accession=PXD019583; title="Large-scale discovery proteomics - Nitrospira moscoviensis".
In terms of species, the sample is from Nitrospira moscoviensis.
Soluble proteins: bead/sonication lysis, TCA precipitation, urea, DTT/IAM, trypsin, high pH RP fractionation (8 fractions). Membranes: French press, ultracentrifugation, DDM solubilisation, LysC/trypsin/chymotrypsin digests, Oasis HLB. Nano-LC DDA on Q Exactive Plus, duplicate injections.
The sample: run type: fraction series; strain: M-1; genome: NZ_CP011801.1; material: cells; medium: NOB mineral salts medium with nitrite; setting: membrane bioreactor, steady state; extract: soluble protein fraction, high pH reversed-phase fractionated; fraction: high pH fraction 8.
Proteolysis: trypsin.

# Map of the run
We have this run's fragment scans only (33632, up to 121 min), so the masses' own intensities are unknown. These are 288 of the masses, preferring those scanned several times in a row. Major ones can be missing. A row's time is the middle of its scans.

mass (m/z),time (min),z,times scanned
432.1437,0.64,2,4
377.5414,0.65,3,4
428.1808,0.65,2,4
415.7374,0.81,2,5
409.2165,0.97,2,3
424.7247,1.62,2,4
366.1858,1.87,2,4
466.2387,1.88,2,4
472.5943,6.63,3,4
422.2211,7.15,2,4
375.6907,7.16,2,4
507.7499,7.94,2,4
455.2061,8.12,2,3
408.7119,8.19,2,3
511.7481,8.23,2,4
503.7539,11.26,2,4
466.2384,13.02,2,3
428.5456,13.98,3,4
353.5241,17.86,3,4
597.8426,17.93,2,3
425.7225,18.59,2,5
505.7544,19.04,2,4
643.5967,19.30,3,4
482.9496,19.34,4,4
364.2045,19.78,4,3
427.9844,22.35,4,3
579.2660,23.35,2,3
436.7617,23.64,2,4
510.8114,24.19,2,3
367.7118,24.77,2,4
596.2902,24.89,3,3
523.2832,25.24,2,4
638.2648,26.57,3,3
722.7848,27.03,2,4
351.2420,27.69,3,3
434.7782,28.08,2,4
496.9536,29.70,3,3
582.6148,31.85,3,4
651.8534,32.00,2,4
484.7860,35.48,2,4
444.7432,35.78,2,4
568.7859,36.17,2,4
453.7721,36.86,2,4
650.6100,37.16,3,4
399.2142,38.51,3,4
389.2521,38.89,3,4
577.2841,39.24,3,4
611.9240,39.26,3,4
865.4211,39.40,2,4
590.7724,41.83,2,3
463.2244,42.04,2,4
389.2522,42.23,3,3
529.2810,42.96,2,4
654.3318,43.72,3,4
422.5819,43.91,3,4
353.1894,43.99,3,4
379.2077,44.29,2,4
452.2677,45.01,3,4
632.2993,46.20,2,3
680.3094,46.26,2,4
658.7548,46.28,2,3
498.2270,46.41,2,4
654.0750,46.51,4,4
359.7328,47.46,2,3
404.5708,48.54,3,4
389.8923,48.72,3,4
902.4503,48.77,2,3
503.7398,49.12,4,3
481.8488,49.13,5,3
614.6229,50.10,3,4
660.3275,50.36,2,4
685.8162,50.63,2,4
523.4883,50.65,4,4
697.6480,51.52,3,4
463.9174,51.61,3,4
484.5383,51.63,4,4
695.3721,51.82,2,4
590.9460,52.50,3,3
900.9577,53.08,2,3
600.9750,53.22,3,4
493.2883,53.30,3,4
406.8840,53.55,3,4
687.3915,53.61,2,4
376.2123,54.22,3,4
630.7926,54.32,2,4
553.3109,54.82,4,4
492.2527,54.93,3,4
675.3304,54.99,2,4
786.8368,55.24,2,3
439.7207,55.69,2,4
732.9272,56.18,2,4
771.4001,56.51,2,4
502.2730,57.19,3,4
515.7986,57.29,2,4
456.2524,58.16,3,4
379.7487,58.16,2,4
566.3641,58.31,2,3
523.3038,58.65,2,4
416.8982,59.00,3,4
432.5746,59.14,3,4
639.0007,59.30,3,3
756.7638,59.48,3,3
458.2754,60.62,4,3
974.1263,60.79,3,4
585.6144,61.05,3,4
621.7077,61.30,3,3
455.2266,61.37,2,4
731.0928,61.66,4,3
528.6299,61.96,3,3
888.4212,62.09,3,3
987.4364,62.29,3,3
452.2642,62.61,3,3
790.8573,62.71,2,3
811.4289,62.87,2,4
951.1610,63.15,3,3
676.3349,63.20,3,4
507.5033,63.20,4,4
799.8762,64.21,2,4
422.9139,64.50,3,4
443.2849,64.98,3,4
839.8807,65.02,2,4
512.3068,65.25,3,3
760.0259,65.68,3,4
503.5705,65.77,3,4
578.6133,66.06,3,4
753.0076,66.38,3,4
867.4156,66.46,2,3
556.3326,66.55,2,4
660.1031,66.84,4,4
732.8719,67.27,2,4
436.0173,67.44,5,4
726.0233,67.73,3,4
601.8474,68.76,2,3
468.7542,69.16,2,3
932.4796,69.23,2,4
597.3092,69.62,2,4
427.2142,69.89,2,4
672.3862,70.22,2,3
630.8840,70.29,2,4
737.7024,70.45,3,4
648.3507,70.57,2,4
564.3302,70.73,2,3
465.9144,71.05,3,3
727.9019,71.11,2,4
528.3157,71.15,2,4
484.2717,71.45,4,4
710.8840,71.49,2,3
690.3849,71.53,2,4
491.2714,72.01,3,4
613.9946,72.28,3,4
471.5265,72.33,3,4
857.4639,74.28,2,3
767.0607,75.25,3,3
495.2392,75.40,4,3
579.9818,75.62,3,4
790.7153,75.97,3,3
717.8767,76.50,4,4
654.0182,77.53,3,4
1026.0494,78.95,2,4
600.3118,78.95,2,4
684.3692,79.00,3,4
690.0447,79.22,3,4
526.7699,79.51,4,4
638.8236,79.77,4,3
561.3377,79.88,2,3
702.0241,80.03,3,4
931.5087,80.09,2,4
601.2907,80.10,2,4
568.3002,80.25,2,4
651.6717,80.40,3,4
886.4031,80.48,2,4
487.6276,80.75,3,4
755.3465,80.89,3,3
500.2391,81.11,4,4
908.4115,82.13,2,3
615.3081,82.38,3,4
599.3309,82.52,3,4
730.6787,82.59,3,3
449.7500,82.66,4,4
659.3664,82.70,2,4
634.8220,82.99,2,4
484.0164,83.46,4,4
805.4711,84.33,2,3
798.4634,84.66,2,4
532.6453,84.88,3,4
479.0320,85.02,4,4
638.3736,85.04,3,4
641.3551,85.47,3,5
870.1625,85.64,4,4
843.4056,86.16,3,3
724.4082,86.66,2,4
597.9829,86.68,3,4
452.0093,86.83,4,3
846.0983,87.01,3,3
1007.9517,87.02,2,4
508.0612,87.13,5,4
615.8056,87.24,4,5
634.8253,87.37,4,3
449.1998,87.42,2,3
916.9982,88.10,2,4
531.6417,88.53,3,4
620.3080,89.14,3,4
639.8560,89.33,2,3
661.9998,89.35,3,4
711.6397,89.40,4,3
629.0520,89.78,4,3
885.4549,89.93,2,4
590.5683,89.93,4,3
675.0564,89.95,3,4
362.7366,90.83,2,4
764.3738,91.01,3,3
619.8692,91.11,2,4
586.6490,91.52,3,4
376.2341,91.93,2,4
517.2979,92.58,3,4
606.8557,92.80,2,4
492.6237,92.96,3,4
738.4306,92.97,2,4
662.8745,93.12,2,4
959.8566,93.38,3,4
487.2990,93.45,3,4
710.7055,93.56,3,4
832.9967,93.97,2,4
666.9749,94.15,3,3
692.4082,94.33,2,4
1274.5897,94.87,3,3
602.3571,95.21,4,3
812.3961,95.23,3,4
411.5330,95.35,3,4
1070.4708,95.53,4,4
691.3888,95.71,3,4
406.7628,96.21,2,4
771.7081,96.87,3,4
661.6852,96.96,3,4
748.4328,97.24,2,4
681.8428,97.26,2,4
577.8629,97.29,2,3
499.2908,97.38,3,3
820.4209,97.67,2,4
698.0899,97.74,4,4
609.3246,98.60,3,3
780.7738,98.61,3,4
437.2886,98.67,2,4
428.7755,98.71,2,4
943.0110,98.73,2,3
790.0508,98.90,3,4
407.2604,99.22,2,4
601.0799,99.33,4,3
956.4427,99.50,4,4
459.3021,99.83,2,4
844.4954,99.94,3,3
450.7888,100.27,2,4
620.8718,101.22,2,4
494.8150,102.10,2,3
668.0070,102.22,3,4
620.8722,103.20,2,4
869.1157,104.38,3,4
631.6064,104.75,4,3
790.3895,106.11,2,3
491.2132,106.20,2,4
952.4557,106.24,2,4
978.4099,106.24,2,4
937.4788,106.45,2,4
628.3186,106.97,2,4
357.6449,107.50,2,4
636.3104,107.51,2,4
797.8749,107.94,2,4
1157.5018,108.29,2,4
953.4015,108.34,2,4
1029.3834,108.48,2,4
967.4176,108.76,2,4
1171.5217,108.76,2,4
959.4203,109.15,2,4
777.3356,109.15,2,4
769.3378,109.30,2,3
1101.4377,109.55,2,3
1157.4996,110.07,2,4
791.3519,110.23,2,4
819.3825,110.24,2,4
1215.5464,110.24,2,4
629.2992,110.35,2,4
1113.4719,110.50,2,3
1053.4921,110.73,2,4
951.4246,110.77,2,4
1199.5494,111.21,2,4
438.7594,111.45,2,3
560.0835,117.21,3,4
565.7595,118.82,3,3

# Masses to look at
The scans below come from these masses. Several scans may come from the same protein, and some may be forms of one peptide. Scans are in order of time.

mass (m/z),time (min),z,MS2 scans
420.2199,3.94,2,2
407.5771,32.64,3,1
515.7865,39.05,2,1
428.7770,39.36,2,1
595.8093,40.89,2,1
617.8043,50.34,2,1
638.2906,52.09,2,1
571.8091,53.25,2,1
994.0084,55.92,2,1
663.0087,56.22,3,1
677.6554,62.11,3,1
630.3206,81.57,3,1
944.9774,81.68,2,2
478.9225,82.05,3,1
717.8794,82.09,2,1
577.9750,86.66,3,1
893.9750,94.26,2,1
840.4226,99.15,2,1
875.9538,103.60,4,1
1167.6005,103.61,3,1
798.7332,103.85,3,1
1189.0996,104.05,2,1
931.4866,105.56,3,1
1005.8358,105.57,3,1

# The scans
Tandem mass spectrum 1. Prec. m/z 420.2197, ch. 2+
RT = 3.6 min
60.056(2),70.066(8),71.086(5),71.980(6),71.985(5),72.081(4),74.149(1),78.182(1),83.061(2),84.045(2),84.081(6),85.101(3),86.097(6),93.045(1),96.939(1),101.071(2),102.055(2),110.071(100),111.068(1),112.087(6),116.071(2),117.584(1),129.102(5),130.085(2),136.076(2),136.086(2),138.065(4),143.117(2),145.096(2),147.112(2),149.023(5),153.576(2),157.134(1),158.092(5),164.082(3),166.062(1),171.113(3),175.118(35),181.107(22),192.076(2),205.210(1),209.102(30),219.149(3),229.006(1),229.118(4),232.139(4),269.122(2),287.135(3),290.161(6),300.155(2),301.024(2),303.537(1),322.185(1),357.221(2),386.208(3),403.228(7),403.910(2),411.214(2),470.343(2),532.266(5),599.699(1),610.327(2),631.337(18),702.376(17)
ID: HAVEVER, firm
From: 7-cyano-7-deazaguanine synthase (queC, A0A0K2G9F9)
Annotation: imm(H) at 110.07 | y1 at 175.12 | b2 at 209.10 | a2 at 181.11 | y5 at 631.34 | y6 at 702.38 | y3 at 403.23 | imm(R-NH3) at 112.09 | b3-H2O at 290.16 | y1-NH3 at 158.09 | y4 at 532.27 | int. VE at 229.12 | imm(V) at 72.08 | y2-NH3 at 287.14 | int. AV at 171.11 | imm(E-H2O) at 84.05 | imm(E) at 102.06 | p-H2O(2+) at 411.21 | int. AVE at 300.16 | int. AV-CO at 143.12

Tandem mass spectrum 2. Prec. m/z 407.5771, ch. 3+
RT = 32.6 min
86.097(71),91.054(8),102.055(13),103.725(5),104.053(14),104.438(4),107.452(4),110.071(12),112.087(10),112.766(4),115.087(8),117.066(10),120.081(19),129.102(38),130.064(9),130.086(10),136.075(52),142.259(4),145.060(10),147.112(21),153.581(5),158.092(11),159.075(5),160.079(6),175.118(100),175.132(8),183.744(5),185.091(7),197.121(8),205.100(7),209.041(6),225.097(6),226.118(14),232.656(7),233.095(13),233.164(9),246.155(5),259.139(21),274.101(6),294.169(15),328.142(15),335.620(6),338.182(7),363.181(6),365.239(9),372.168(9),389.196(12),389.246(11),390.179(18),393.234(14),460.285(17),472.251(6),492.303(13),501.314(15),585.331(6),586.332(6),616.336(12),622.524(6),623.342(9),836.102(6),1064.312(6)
ID: RHVVLDVNLR, firm
From: 7-cyano-7-deazaguanine synthase (queC, A0A0K2G9F9)
Annotation: y1 at 175.12 | imm(L/I) at 86.10 | y4 at 501.31 | b2 at 294.17 | b3 at 393.23 | b4 at 492.30 | y5 at 616.34 | imm(H) at 110.07 | y1-NH3 at 158.09 | imm(R-NH3) at 112.09 | a3 at 365.24 | b3(2+) at 197.12

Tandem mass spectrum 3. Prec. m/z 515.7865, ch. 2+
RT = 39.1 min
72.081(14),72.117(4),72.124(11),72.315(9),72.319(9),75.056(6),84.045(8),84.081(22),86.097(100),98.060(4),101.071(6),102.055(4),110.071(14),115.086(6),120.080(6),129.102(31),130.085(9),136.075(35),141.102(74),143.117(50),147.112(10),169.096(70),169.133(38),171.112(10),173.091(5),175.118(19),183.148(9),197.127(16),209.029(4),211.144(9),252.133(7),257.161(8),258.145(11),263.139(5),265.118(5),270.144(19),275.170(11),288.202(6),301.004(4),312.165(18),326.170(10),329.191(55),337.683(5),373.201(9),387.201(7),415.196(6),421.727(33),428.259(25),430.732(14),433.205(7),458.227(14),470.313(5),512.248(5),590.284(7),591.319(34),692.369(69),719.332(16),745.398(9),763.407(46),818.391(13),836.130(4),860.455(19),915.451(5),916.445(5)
ID: GIPATYVPGR, firm
From: 7-cyano-7-deazaguanine synthase (queC, A0A0K2G9F9)
Annotation: imm(L/I) at 86.10 | int. PA-CO at 141.10 | int. PA at 169.10 | y6 at 692.37 | y3 at 329.19 | a2 at 143.12 | y7 at 763.41 | int. VP-CO at 169.13 | imm(Y) at 136.08 | y5 at 591.32 | y8-H2O(2+) at 421.73 | y4 at 428.26 | y8 at 860.46 | y1 at 175.12 | int. PAT at 270.14 | y3-NH3 at 312.17 | int. VP at 197.13 | imm(V) at 72.08 | y8(2+) at 430.73 | b2 at 171.11 | int. IP-CO at 183.15 | y7-H2O(2+) at 373.20 | int. IP at 211.14 | y7-H2O at 745.40 | int. PAT-H2O at 252.13 | int. PATY at 433.21 | int. YV at 263.14 | int. TY at 265.12 | int. AT at 173.09 | y6-H2O(2+) at 337.68

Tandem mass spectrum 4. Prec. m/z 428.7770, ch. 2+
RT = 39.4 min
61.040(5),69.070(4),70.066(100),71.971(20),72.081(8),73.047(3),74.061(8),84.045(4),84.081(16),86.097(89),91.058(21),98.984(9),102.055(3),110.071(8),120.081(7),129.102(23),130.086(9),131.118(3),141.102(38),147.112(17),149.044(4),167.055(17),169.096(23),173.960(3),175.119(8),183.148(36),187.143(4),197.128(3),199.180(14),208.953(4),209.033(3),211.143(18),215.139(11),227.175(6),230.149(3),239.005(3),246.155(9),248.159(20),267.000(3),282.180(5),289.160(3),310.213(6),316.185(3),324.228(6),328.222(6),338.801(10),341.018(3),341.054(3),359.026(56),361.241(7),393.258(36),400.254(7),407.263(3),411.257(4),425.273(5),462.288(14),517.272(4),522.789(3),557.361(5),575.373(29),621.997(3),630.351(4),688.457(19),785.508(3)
ID: APLLTLTK, firm
From: 7-cyano-7-deazaguanine synthase (queC, A0A0K2G9F9)
Annotation: imm(P) at 70.07 | imm(L/I) at 86.10 | a2 at 141.10 | y7(2+) at 393.26 | int. PL-CO at 183.15 | y5 at 575.37 | b2 at 169.10 | y1-H2O at 129.10 | y2 at 248.16 | y6 at 688.46 | int. PL at 211.14 | y1 at 147.11 | imm(K-NH3) at 84.08 | y4 at 462.29 | int. LL-CO at 199.18 | int. LT at 215.14 | y1-NH3 at 130.09 | imm(T) at 74.06 | y3 at 361.24 | int. LL at 227.18 | int. LLT-H2O at 310.21 | int. PLL at 324.23 | int. LLT at 328.22 | int. PLLT at 425.27 | b3 at 282.18 | y5-H2O at 557.36 | int. LT-CO at 187.14 | y7 at 785.51 | int. TLT at 316.19 | int. LT-H2O at 197.13 | y2-H2O at 230.15

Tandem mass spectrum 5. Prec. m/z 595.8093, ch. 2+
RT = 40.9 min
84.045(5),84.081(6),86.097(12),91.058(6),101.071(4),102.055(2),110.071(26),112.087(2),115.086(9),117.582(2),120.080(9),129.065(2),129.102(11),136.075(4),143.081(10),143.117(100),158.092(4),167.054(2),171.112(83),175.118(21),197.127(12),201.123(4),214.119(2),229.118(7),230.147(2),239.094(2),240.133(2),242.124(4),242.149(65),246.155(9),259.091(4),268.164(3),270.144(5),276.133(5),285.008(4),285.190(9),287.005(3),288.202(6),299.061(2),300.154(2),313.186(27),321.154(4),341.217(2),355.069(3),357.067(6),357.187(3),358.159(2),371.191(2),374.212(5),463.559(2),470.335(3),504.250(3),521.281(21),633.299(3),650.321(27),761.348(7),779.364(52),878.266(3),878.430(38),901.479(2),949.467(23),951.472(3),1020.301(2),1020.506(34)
ID: AVAAVEEFQAR, firm
From: RND efflux system, outer membrane factor lipoprotein (ttgC, A0A0K2G6B8)
Annotation: a2 at 143.12 | b2 at 171.11 | b3 at 242.15 | y6 at 779.36 | y7 at 878.43 | y9 at 1020.51 | y5 at 650.32 | b4 at 313.19 | y8 at 949.47 | y1 at 175.12 | y4 at 521.28 | int. AA at 143.08 | imm(F) at 120.08 | a4 at 285.19 | int. AA-CO at 115.09 | y2 at 246.16 | int. VE at 229.12 | y6-H2O at 761.35 | y3 at 374.21 | imm(E-H2O) at 84.05 | int. FQ at 276.13 | imm(Q) at 101.07 | y1-NH3 at 158.09 | int. EE at 259.09 | int. VE-CO at 201.12 | y3-NH3 at 357.19 | y4-NH3 at 504.25 | y5-NH3 at 633.30 | int. VEE at 358.16 | imm(E) at 102.06 | int. AAVE at 371.19 | int. VAAV at 341.22 | int. AVE at 300.15 | imm(R-NH3) at 112.09

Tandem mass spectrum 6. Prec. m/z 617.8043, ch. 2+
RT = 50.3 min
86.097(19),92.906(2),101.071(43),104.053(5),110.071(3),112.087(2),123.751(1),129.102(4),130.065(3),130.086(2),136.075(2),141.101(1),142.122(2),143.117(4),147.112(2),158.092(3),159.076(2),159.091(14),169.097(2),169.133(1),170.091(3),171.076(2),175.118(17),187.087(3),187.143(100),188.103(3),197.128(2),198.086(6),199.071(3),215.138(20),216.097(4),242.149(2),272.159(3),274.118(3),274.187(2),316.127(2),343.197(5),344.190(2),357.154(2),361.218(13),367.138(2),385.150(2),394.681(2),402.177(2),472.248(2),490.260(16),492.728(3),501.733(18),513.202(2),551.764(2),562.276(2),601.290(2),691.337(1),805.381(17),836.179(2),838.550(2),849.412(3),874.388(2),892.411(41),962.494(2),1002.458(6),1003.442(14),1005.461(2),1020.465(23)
ID: TLQSWEESVR, firm
From: RND efflux system, outer membrane factor lipoprotein (ttgC, A0A0K2G6B8)
Annotation: a2 at 187.14 | imm(Q) at 101.07 | y7 at 892.41 | y8 at 1020.47 | b2 at 215.14 | imm(L/I) at 86.10 | y8-H2O(2+) at 501.73 | y6 at 805.38 | y1 at 175.12 | y4 at 490.26 | y8-NH3 at 1003.44 | imm(W) at 159.09 | y3 at 361.22 | int. QS-H2O at 198.09 | y8-H2O at 1002.46 | b3 at 343.20 | int. QS at 216.10 | y1-NH3 at 158.09 | int. QS-CO at 188.10 | int. SW at 274.12 | y3-NH3 at 344.19 | int. LQ at 242.15 | y6-NH3(2+) at 394.68 | b7 at 874.39 | y4-H2O at 472.25 | imm(R-NH3) at 112.09 | y2 at 274.19 | y5-H2O at 601.29 | b2-H2O at 197.13 | int. QSW at 402.18 | int. WE at 316.13

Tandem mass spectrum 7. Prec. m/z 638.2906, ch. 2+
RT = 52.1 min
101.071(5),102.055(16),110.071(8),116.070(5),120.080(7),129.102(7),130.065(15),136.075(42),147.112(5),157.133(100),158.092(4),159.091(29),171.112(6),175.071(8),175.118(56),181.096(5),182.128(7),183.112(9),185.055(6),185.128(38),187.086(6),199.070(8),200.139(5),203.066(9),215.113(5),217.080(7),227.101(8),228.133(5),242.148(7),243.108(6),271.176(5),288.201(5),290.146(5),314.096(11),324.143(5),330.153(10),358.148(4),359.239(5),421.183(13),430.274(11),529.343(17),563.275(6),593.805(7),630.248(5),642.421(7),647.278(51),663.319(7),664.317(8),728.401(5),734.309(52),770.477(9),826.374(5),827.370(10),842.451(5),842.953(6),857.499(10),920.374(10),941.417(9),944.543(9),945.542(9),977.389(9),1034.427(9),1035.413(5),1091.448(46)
ID: ALGGGWSPEMDR, firm
From: RND efflux system, outer membrane factor lipoprotein (ttgC, A0A0K2G6B8)
Annotation: a2 at 157.13 | y1 at 175.12 | y6 at 734.31 | y5 at 647.28 | y10 at 1091.45 | b2 at 185.13 | imm(W) at 159.09 | imm(E) at 102.06 | y3 at 421.18 | y9 at 1034.43 | int. PE at 227.10 | b3 at 242.15 | int. LG at 171.11 | int. LGG at 228.13 | y2 at 290.15 | y5-NH3 at 630.25 | y1-NH3 at 158.09 | int. GGGW at 358.15
Another precursor seems to contribute: DSESSQIVAAIR, charge 2, m/z 638.33; its peaks: b2 at 203.07 | y2 at 288.20 | y3 at 359.24 | y4 at 430.27 | y5 at 529.34 | y6 at 642.42 | y9 at 944.54

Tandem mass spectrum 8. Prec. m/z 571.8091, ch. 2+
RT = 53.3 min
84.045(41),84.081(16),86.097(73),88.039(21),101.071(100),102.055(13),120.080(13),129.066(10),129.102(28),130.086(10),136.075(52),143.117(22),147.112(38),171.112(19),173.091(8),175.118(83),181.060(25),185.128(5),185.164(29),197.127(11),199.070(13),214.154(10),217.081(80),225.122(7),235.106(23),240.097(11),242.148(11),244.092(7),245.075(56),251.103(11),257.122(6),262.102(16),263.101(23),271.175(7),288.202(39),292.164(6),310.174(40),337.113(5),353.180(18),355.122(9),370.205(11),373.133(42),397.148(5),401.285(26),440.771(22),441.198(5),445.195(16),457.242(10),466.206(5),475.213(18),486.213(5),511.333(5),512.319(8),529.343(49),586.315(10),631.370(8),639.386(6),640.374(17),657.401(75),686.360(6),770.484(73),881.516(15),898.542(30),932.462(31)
ID: DEQLQQLIR, firm
From: RND efflux system, outer membrane factor lipoprotein (ttgC, A0A0K2G6B8)
Annotation: imm(Q) at 101.07 | y1 at 175.12 | a2 at 217.08 | y5 at 657.40 | imm(L/I) at 86.10 | y6 at 770.48 | b2 at 245.08 | y4 at 529.34 | b3 at 373.13 | imm(E-H2O) at 84.05 | y2 at 288.20 | y7 at 898.54 | y3 at 401.29 | a1 at 88.04 | y5-NH3 at 640.37 | y7-NH3 at 881.52 | imm(E) at 102.06 | int. QL at 242.15 | int. QLQ at 370.21 | int. QL-CO at 214.15 | b3-H2O at 355.12 | y4-NH3 at 512.32 | y2-NH3 at 271.18 | int. QQ at 257.12 | b4 at 486.21 | y4-H2O at 511.33

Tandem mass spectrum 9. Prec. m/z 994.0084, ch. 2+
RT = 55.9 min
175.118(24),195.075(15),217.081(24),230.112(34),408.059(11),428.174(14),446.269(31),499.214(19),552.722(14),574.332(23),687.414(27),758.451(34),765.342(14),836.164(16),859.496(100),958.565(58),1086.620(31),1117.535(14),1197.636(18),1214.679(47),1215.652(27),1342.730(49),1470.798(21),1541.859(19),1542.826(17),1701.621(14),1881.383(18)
ID: TQSEAQQQQVTALQSALR, firm
From: RND efflux system, outer membrane factor lipoprotein (ttgC, A0A0K2G6B8)
Annotation: y8 at 859.50 | y9 at 958.57 | y12 at 1342.73 | y11 at 1214.68 | b2 at 230.11 | y7 at 758.45 | y10 at 1086.62 | y4 at 446.27 | y6 at 687.41 | y1 at 175.12 | int. SE at 217.08 | y5 at 574.33 | y13 at 1470.80 | b5-H2O at 499.21 | y11-NH3 at 1197.64 | b4-H2O at 428.17

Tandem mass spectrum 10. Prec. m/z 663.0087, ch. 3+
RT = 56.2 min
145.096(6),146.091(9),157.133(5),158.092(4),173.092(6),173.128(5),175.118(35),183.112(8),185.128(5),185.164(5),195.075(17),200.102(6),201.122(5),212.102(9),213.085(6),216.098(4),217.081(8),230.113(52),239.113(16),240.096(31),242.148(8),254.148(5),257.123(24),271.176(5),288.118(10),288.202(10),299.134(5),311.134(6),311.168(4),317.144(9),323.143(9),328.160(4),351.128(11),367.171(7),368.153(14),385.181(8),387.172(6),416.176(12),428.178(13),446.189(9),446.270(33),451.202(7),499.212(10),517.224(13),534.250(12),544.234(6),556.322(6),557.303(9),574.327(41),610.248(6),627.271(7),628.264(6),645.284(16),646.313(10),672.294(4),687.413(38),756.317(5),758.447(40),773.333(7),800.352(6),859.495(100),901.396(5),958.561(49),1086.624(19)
Same neutral mass as scan 9, at another charge and at about the same time. Shared peaks include that scan's y1, y4, y5, y6, y7, y8, y9 and y10.
ID: TQSEAQQQQVTALQSALR, firm
From: RND efflux system, outer membrane factor lipoprotein (ttgC, A0A0K2G6B8)
Annotation: y8 at 859.50 | b2 at 230.11 | y9 at 958.56 | y5 at 574.33 | y7 at 758.45 | y6 at 687.41 | y1 at 175.12 | y4 at 446.27 | int. QQ at 257.12 | y10 at 1086.62 | b6 at 645.28 | b5 at 517.22 | b4-H2O at 428.18 | int. QSEA at 416.18 | y2 at 288.20 | b5-H2O at 499.21 | int. SEA at 288.12 | b3 at 317.14 | y5-NH3 at 557.30 | b2-H2O at 212.10 | b4 at 446.19 | int. QQQ at 385.18 | int. SE at 217.08 | int. VT-H2O at 183.11 | int. LQ at 242.15 | b6-H2O at 627.27 | b7 at 773.33 | int. TA-CO at 145.10 | y5-H2O at 556.32 | int. AQ at 200.10 | b2-NH3 at 213.09 | int. TA at 173.09 | int. AL-CO at 157.13 | b8 at 901.40 | b7-NH3 at 756.32 | int. VT-CO at 173.13 | int. AL at 185.13 | int. VT at 201.12 | b3-H2O at 299.13 | y2-NH3 at 271.18 | int. AQQ at 328.16 | int. QS at 216.10 | y1-NH3 at 158.09

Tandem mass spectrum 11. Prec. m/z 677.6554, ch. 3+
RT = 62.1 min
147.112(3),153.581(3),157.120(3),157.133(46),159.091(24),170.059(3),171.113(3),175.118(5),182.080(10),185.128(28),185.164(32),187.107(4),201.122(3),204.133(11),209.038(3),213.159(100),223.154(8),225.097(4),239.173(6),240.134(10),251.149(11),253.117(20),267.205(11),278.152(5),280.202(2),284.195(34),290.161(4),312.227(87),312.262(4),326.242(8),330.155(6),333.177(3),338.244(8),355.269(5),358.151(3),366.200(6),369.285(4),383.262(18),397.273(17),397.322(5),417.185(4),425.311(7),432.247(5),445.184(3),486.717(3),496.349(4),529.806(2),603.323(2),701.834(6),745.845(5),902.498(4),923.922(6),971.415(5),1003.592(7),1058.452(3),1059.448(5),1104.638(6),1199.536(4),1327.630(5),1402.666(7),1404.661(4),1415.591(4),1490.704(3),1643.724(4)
ID: ALGGGWSPEMDRVQDVEKG, good
From: RND efflux system, outer membrane factor lipoprotein (ttgC, A0A0K2G6B8)
Annotation: a2 at 157.13 | b2 at 185.13 | imm(W) at 159.09 | y2 at 204.13 | y12 at 1402.67 | y12(2+) at 701.83 | y17(2+) at 923.92 | y4 at 432.25 | y2-NH3 at 187.11 | y3 at 333.18 | int. GGGW at 358.15

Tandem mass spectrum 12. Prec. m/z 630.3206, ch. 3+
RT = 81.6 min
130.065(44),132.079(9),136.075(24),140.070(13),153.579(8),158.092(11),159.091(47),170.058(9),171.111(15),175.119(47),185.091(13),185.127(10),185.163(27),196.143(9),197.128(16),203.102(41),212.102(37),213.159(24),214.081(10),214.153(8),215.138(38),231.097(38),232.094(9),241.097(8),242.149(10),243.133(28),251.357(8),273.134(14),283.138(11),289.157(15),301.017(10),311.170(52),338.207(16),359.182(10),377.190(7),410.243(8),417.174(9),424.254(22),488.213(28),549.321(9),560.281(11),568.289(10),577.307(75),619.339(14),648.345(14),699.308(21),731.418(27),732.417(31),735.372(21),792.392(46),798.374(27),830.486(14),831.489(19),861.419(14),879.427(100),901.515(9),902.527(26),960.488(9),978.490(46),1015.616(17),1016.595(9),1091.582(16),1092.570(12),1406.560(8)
ID: TEWAPNVLVSGSAPTFGR, firm
From: RND efflux system, outer membrane factor lipoprotein (ttgC, A0A0K2G6B8)
Annotation: y9 at 879.43 | y5 at 577.31 | int. PNV at 311.17 | imm(W) at 159.09 | y1 at 175.12 | y10 at 978.49 | y8 at 792.39 | a2 at 203.10 | b2 at 231.10 | int. PN at 212.10 | b4 at 488.21 | int. VL-CO at 185.16 | b7 at 798.37 | int. VL at 213.16 | int. PNVL at 424.25 | b6 at 699.31 | y7 at 735.37 | y11 at 1091.58 | y5(2+) at 289.16 | y6 at 648.35 | y9-H2O at 861.42 | y5-NH3 at 560.28 | int. APN at 283.14 | y1-NH3 at 158.09 | y7-H2O(2+) at 359.18 | int. SGS-H2O at 214.08 | y10-H2O at 960.49 | b3 at 417.17 | int. SGS at 232.09

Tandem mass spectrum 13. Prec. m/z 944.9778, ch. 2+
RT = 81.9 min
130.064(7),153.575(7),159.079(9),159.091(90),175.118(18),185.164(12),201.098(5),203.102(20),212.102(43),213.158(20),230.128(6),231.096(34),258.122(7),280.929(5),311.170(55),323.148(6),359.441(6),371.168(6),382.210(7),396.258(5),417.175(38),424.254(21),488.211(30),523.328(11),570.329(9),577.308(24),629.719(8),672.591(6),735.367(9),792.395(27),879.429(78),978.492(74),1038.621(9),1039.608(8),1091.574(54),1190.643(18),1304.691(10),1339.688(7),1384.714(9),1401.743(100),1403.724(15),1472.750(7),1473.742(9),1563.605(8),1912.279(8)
The same neutral mass as scan 12, in a different charge state and at about the same time. Recurring here: scan 12's b4, y1, y5, y7, y8, y9, y10 and y11.
ID: TEWAPNVLVSGSAPTFGR, firm
From: RND efflux system, outer membrane factor lipoprotein (ttgC, A0A0K2G6B8)
Annotation: y14 at 1401.74 | imm(W) at 159.09 | y9 at 879.43 | y10 at 978.49 | int. PNV at 311.17 | y11 at 1091.57 | int. PN at 212.10 | b3 at 417.18 | b2 at 231.10 | b4 at 488.21 | y8 at 792.40 | y5 at 577.31 | int. PNVL at 424.25 | int. VL at 213.16 | a2 at 203.10 | y1 at 175.12 | y12 at 1190.64 | int. VL-CO at 185.16 | y13 at 1304.69 | y14-NH3 at 1384.71 | y7 at 735.37 | int. WA at 258.12 | int. WA-CO at 230.13

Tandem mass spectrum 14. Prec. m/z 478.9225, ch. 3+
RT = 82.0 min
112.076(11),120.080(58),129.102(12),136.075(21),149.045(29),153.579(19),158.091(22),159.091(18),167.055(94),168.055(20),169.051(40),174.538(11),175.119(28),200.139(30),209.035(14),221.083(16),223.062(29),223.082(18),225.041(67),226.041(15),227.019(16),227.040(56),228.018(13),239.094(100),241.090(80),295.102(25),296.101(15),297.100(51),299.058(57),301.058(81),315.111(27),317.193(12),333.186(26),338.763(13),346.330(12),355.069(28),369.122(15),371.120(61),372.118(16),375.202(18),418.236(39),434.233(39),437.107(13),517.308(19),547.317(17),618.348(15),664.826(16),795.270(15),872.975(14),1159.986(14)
ID: NLFEAELALTGTR, firm
From: RND efflux system, outer membrane factor lipoprotein (ttgC, A0A0K2G6B8)
Annotation: imm(F) at 120.08 | y4 at 434.23 | a2 at 200.14 | y1 at 175.12 | y3 at 333.19 | y1-NH3 at 158.09 | b3 at 375.20 | y5 at 547.32 | y6 at 618.35

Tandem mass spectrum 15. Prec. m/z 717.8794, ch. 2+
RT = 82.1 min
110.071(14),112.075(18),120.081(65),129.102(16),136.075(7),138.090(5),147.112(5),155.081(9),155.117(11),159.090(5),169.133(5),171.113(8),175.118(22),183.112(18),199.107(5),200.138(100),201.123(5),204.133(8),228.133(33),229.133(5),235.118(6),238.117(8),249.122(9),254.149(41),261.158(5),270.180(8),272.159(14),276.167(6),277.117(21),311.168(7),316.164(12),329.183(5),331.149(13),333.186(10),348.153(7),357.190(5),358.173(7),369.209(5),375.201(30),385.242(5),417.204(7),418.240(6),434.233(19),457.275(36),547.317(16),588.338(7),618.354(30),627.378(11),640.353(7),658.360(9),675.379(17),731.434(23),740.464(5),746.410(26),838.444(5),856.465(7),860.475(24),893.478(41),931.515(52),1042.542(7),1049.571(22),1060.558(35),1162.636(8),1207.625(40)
The same neutral mass as scan 14, at another charge and at about the same time. Recurring here: scan 14's b3, y1, y3, y4, y5 and y6.
ID: NLFEAELALTGTR, firm
From: RND efflux system, outer membrane factor lipoprotein (ttgC, A0A0K2G6B8)
Annotation: a2 at 200.14 | imm(F) at 120.08 | y9 at 931.52 | int. LTG-H2O at 254.15 | y11 at 1207.63 | y10 at 1060.56 | b2 at 228.13 | y6 at 618.35 | b3 at 375.20 | y8 at 860.48 | y7 at 731.43 | y1 at 175.12 | int. FE at 277.12 | y4 at 434.23 | y5 at 547.32 | int. LTG at 272.16 | y3-NH3 at 316.16 | y3 at 333.19 | int. FE-CO at 249.12 | y10-H2O at 1042.54 | y4-NH3 at 417.20 | b3-NH3 at 358.17 | int. FEA at 348.15 | y2 at 276.17 | b3-H2O at 357.19 | int. LF at 261.16

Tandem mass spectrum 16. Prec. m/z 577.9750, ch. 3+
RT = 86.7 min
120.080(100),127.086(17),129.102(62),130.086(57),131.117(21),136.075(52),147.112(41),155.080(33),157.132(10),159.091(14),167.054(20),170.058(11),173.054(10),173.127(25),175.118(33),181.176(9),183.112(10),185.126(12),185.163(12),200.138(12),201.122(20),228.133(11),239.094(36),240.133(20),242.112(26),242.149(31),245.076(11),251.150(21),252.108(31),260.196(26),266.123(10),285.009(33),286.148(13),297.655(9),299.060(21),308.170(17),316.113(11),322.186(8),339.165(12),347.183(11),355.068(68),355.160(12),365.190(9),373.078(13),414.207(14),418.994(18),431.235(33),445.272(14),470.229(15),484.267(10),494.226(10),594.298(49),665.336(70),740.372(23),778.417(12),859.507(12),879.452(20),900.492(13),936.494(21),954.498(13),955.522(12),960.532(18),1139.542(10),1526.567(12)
ID: DGFGLHLLTIAYQQR, firm
From: 7-cyano-7-deazaguanine synthase (queC, A0A0K2G9F9)
Annotation: imm(F) at 120.08 | y5 at 665.34 | imm(Y) at 136.08 | y4 at 594.30 | y3 at 431.24 | y1 at 175.12 | b7 at 740.37 | b9-H2O at 936.49 | y7 at 879.45 | int. GLH at 308.17 | y3-NH3 at 414.21 | y2-NH3 at 286.15 | b9 at 954.50 | y6 at 778.42 | b2 at 173.05 | y4(2+) at 297.66

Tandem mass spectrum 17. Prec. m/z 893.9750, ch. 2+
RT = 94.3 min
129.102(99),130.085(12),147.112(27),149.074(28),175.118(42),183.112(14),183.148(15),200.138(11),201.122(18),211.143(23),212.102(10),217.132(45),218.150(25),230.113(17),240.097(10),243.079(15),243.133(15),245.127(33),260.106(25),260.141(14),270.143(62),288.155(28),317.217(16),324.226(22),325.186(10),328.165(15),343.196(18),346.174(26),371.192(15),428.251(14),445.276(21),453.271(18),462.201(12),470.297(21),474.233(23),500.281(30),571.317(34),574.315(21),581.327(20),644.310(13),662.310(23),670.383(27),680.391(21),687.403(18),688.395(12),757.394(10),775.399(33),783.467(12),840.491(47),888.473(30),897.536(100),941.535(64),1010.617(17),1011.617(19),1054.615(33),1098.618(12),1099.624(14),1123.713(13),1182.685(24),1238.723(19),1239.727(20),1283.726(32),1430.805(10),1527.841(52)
ID: MQPFTQLTGLVAPLDR, firm
From: 3-isopropylmalate dehydratase small subunit (leuD, A0A0K2GJQ3)
Annotation: y9 at 941.54 | y14 at 1527.84 | y8 at 840.49 | y1 at 175.12 | y5 at 571.32 | y10 at 1054.62 | y12 at 1283.73 | y4 at 500.28 | y6 at 670.38 | int. PFT at 346.17 | b2 at 260.11 | y11 at 1182.69 | int. QPFT at 474.23 | int. TQL at 343.20 | b2-NH3 at 243.08 | int. PFT-H2O at 328.17 | y7 at 783.47 | y13 at 1430.81 | int. TQL-H2O at 325.19
Another precursor seems to contribute: ISSMKDLLPILEQVAK, charge 2, m/z 893.01; its peaks: y1 at 147.11 | b2 at 201.12 | y2 at 218.15 | b3 at 288.16 | y3 at 317.22 | y4 at 445.28 | y5 at 574.32 | b6 at 662.31 | y6 at 687.40 | b7 at 775.40 | y8 at 897.54 | y9 at 1010.62 | b10 at 1098.62 | y11 at 1238.72

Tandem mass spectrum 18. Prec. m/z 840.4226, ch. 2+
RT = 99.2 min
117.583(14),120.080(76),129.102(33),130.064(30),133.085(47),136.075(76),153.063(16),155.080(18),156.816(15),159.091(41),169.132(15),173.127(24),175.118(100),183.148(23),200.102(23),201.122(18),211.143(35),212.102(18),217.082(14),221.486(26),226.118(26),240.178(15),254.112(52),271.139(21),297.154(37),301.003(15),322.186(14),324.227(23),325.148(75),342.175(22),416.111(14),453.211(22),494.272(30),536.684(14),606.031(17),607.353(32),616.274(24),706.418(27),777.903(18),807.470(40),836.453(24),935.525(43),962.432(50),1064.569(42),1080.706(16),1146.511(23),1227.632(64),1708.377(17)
ID: [-17.0265]-QAAAQYEQTVLTAFR, firm
From: RND efflux system, outer membrane factor lipoprotein (ttgC, A0A0K2G6B8)
Annotation: y1 at 175.12 | imm(F) at 120.08 | imm(Y) at 136.08 | b4 at 325.15 | y10 at 1227.63 | b3 at 254.11 | y8 at 935.53 | y9 at 1064.57 | y7 at 807.47 | a4 at 297.15 | y5 at 607.35 | y4 at 494.27 | y6 at 706.42 | a3 at 226.12 | b6 at 616.27 | int. TV-CO at 173.13 | int. AQ at 200.10 | b5 at 453.21 | int. AAAQ at 342.18 | int. AAQ at 271.14 | a2 at 155.08 | int. TV at 201.12 | y2 at 322.19

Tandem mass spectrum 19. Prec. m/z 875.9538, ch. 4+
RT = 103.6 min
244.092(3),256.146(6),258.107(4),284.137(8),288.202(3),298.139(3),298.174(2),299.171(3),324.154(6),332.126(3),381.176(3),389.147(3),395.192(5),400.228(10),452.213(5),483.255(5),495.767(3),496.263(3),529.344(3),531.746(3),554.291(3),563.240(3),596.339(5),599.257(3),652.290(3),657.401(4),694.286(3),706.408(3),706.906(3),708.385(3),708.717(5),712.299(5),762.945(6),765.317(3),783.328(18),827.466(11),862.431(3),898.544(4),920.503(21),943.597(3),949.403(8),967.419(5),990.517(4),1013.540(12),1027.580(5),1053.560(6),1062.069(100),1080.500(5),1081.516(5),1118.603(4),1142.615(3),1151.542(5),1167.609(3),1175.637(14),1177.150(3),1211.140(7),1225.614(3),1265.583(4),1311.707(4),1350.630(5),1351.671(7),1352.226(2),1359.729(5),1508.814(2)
Compared with scan 8, the neutral mass is about 2358.18 Da heavier. The peaks in common include scan 8's y2, y4, y5 and y7.
ID: MAEGPPEAPSLANLPWWELLRDEQLQQLIR, firm
From: RND efflux system, outer membrane factor lipoprotein (ttgC, A0A0K2G6B8)
Annotation: y16(2+) at 1062.07 | y14(2+) at 920.50 | b8 at 783.33 | y18(2+) at 1175.64 | y15(2+) at 1013.54 | y13(2+) at 827.47 | b10-H2O at 949.40 | int. PW at 284.14 | y19(2+) at 1211.14 | y12(2+) at 762.95 | y16-NH3(2+) at 1053.56 | int. PPE at 324.15 | int. PSLAN at 483.26 | y8 at 1027.58 | b10 at 967.42 | int. PSLANL at 596.34 | int. PPEA at 395.19 | y22(2+) at 1359.73 | b12 at 1151.54 | b7 at 712.30 | y16(3+) iso1 at 708.72 | b11 at 1080.50 | y17(2+) at 1118.60 | y7 at 898.54 | b13 at 1265.58 | y5 at 657.40 | int. EQ at 258.11 | int. PEA at 298.14 | b4 at 389.15 | b8-H2O at 765.32 | y4 at 529.34 | y9 at 1142.62 | b3 at 332.13 | y11(2+) iso1 at 706.91 | y2 at 288.20 | int. LAN at 299.17 | int. EGPP at 381.18 | b7-H2O at 694.29 | int. PWWE at 599.26 | y16(3+) at 708.39 | y11(2+) at 706.41 | int. PSL at 298.17

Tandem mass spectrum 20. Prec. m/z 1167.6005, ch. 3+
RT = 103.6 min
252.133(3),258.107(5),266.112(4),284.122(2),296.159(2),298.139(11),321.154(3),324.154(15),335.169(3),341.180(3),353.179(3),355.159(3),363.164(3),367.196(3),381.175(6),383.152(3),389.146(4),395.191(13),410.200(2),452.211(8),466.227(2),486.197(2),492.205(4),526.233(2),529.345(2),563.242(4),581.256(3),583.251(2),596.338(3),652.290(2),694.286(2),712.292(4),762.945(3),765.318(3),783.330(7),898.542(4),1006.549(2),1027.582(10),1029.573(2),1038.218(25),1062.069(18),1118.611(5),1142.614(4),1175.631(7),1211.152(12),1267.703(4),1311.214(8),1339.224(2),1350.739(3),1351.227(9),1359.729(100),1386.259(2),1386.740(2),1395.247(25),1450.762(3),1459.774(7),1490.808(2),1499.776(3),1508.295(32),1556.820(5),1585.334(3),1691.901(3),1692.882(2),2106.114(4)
The same neutral mass as scan 19, at another charge and at about the same time. Shared peaks include scan 19's y8, y9, y12(2+), y16(2+), y17(2+), y18(2+), y19(2+) and y22(2+).
ID: MAEGPPEAPSLANLPWWELLRDEQLQQLIR, firm
From: RND efflux system, outer membrane factor lipoprotein (ttgC, A0A0K2G6B8)
Annotation: y22(2+) at 1359.73 | y25(2+) at 1508.30 | y23(2+) at 1395.25 | y16(2+) at 1062.07 | int. PPE at 324.15 | int. PPEA at 395.19 | y19(2+) at 1211.15 | int. PEA at 298.14 | y8 at 1027.58 | y22-NH3(2+) at 1351.23 | y21(2+) at 1311.21 | y24(2+) at 1459.77 | y18(2+) at 1175.63 | b8 at 783.33 | int. EGPP at 381.18 | y26(2+) at 1556.82 | y17(2+) at 1118.61 | int. EQ at 258.11 | y7 at 898.54 | int. EGP-H2O at 266.11 | y16-NH3 at 2106.11 | y20(2+) at 1267.70 | b7 at 712.29 | b4 at 389.15 | y9 at 1142.61 | y27(2+) at 1585.33 | int. GPP at 252.13 | int. PSLANL at 596.34 | y25-NH3(2+) at 1499.78 | y12(2+) at 762.95 | y22-H2O(2+) at 1350.74 | int. AEGP at 355.16 | b8-H2O at 765.32 | y24-H2O(2+) at 1450.76 | b5 at 486.20 | b6 at 583.25 | y23-NH3(2+) at 1386.74 | int. EGP at 284.12 | y23-H2O(2+) at 1386.26 | b7-H2O at 694.29 | y4 at 529.35

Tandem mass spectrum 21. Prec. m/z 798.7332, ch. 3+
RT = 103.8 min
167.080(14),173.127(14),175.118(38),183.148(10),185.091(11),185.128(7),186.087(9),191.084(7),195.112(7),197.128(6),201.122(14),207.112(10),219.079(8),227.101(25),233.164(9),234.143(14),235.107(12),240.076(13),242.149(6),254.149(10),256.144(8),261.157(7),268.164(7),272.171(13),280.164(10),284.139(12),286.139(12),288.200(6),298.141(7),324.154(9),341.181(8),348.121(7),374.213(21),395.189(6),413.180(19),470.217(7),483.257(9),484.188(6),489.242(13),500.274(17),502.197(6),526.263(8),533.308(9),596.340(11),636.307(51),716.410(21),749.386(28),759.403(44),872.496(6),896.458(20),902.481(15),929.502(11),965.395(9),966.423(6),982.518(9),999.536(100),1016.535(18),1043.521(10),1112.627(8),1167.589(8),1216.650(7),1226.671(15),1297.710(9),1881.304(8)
ID: M[+15.9949]AEGPPEAPSLANLPWWELLR picked at isotope +1, firm
From: RND efflux system, outer membrane factor lipoprotein (ttgC, A0A0K2G6B8)
Annotation: y7 at 999.54 | y1 at 175.12 | y20(3+) at 749.39 | y5 at 716.41 | y7(2+) at 500.27 | y6 at 902.48 | y9 at 1226.67 | int. PSLANL at 596.34 | y7-NH3 at 982.52 | b10-H2O at 965.40 | y10 at 1297.71 | int. PPE at 324.15 | int. PSLAN at 483.26 | y8 at 1112.63 | b2 at 219.08 | b3 at 348.12 | int. PEA at 298.14 | int. PWW at 470.22 | a2 at 191.08 | int. PPEA at 395.19 | y2 at 288.20 | b5-H2O at 484.19 | b5 at 502.20

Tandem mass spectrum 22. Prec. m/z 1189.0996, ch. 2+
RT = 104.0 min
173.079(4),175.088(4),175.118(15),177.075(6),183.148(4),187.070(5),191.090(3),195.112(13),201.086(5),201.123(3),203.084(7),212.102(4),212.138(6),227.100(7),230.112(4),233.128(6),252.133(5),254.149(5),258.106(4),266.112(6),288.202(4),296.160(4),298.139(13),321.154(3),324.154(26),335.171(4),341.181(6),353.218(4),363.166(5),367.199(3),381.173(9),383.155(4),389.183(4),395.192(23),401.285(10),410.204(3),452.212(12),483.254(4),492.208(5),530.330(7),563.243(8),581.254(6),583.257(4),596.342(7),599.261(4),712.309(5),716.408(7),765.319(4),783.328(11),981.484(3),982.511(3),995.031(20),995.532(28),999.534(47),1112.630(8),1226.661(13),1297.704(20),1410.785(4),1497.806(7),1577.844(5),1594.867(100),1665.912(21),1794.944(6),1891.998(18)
Against scan 20, the neutral mass is about 1123.60 Da lighter. Recurring here: scan 20's b6 and b8. Moved by the same mass, divided by the ion's charge: that scan's y26(2+) to 995.03 (y17(2+) here).
ID: MAEGPPEAPSLANLPWWELLR, firm
From: RND efflux system, outer membrane factor lipoprotein (ttgC, A0A0K2G6B8)
Annotation: y13 at 1594.87 | y7 at 999.53 | y17(2+) iso1 at 995.53 | int. PPE at 324.15 | int. PPEA at 395.19 | y14 at 1665.91 | y10 at 1297.70 | y17(2+) at 995.03 | y16 at 1892.00 | y1 at 175.12 | int. PEA at 298.14 | y9 at 1226.66 | int. PP at 195.11 | b8 at 783.33 | y3 at 401.29 | int. EGPP at 381.17 | y8 at 1112.63 | int. PSLANL at 596.34 | y5 at 716.41 | y12 at 1497.81 | int. PE at 227.10 | y4 at 530.33 | b2 at 203.08 | y15 at 1794.94 | int. GPP at 252.13 | int. AE at 201.09 | y13-NH3 at 1577.84 | int. EG at 187.07 | a2 at 175.09 | int. AEG at 258.11 | y11 at 1410.79 | y2 at 288.20 | b6 at 583.26 | int. PWWE at 599.26 | int. PSLAN at 483.25 | b8-H2O at 765.32 | y7-NH3 at 982.51 | int. SL at 201.12

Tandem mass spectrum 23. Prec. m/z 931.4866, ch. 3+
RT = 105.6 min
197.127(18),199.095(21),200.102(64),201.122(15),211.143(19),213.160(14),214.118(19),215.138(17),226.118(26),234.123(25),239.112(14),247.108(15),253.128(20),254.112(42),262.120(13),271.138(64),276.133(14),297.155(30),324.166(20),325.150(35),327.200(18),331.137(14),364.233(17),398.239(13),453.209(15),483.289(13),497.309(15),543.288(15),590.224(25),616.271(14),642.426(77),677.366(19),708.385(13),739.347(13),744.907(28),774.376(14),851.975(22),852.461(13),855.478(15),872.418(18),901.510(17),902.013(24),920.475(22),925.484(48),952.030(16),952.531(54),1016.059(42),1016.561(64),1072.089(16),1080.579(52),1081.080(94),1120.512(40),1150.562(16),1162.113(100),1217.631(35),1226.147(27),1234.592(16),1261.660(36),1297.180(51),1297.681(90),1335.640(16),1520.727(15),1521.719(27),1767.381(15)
ID: QAAAQYEQTVLTAFREVEDALIAVR, good
From: RND efflux system, outer membrane factor lipoprotein (ttgC, A0A0K2G6B8)
Annotation: y20(2+) at 1162.11 | y19(2+) iso1 at 1081.08 | y23(2+) iso1 at 1297.68 | y6 at 642.43 | b2 at 200.10 | y18(2+) iso1 at 1016.56 | b3 at 271.14 | y19(2+) at 1080.58 | y23(2+) at 1297.18 | p-H2O(3+) at 925.48 | b3-NH3 at 254.11 | y18(2+) at 1016.06 | y22(2+) at 1261.66 | b4-NH3 at 325.15 | y21-NH3(2+) at 1217.63 | y13(2+) at 744.91 | y21(2+) at 1226.15 | y16(2+) iso1 at 902.01 | y15(2+) at 851.98 | b3-H2O at 253.13 | b4-H2O at 324.17 | int. AAA at 214.12 | int. LT-H2O at 197.13 | y16(2+) at 901.51 | int. LT at 215.14 | y17(2+) at 952.03 | int. TV at 201.12 | b5-NH3 at 453.21 | int. VL at 213.16 | b6-NH3 at 616.27

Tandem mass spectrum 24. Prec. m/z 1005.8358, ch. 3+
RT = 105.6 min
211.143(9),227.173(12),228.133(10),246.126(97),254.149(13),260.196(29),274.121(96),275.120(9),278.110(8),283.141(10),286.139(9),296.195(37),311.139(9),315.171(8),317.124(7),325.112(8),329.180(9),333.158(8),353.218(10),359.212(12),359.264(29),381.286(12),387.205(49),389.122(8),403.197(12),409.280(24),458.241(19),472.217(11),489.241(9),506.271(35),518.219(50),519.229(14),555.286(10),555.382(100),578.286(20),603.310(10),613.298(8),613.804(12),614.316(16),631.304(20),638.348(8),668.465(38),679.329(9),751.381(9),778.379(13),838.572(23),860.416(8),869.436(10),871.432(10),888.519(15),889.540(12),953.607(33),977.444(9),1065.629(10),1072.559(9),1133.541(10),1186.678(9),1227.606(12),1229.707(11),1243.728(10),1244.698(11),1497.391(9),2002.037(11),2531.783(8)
ID: C[+57.0215]IIAPSFADIFYNNC[+57.0215]FQN[+0.9840]GILPVVLK picked at isotope +1, good
From: 3-isopropylmalate dehydratase small subunit (leuD, A0A0K2GJQ3)
Annotation: y5 at 555.38 | a2 at 246.13 | b2 at 274.12 | int. PSFAD at 518.22 | b3 at 387.21 | y6 at 668.47 | int. PVV at 296.20 | y9 at 953.61 | y3 at 359.26 | y2 at 260.20 | int. LPVV at 409.28 | y8 at 838.57 | int. PSFADI at 631.30 | b4 at 458.24 | int. II at 227.17 | int. APSF at 403.20 | a3 at 359.21 | int. FY-CO at 283.14 | int. N[+0.9840]GI at 286.14 | int. LP at 211.14 | int. FY at 311.14 | int. YN at 278.11 | int. NNC[+57.0215] at 389.12

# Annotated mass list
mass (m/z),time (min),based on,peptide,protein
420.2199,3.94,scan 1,HAVEVER,queC
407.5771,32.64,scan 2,RHVVLDVNLR,queC
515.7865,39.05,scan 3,GIPATYVPGR,queC
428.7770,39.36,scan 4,APLLTLTK,queC
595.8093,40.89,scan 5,AVAAVEEFQAR,ttgC
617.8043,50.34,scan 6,TLQSWEESVR,ttgC
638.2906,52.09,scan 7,ALGGGWSPEMDR,ttgC
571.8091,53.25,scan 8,DEQLQQLIR,ttgC
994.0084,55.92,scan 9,TQSEAQQQQVTALQSALR,ttgC
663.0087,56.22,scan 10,TQSEAQQQQVTALQSALR,ttgC
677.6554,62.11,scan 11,ALGGGWSPEMDRVQDVEKG,ttgC
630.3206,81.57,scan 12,TEWAPNVLVSGSAPTFGR,ttgC
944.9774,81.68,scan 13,TEWAPNVLVSGSAPTFGR,ttgC
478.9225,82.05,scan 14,NLFEAELALTGTR,ttgC
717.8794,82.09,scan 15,NLFEAELALTGTR,ttgC
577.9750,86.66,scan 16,DGFGLHLLTIAYQQR,queC
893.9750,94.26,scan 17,MQPFTQLTGLVAPLDR,leuD
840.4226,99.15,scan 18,[-17.0265]-QAAAQYEQTVLTAFR,ttgC
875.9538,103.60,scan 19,MAEGPPEAPSLANLPWWELLRDEQLQQLIR,ttgC
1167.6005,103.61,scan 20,MAEGPPEAPSLANLPWWELLRDEQLQQLIR,ttgC
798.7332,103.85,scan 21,M[+15.9949]AEGPPEAPSLANLPWWELLR picked at isotope +1,ttgC
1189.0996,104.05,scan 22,MAEGPPEAPSLANLPWWELLR,ttgC
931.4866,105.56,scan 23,QAAAQYEQTVLTAFREVEDALIAVR,ttgC
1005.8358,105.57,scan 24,C[+57.0215]IIAPSFADIFYNNC[+57.0215]FQN[+0.9840]GILPVVLK picked at isotope +1,leuD

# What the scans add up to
- Scans 1, 2, 3, 4 and 16: 5 peptides of 7-cyano-7-deazaguanine synthase (queC, A0A0K2G9F9). These scans cover residues 29-50, 62-71, 96-105 and 169-176 of its 232 residues.
- Scans 5, 6, 7, 8, 9, 10, 11, 12, 13, 14, 15, 18, 19, 20, 21, 22 and 23: 12 peptides of RND efflux system, outer membrane factor lipoprotein (ttgC, A0A0K2G6B8). These scans cover residues 42-71, 83-93, 99-116, 196-205, 368-392, 396-413, 435-447 and 460-478 of its 478 residues.
- Scans 17 and 24: 2 peptides of 3-isopropylmalate dehydratase small subunit (leuD, A0A0K2GJQ3). These scans cover residues 1-16 and 97-122 of its 205 residues.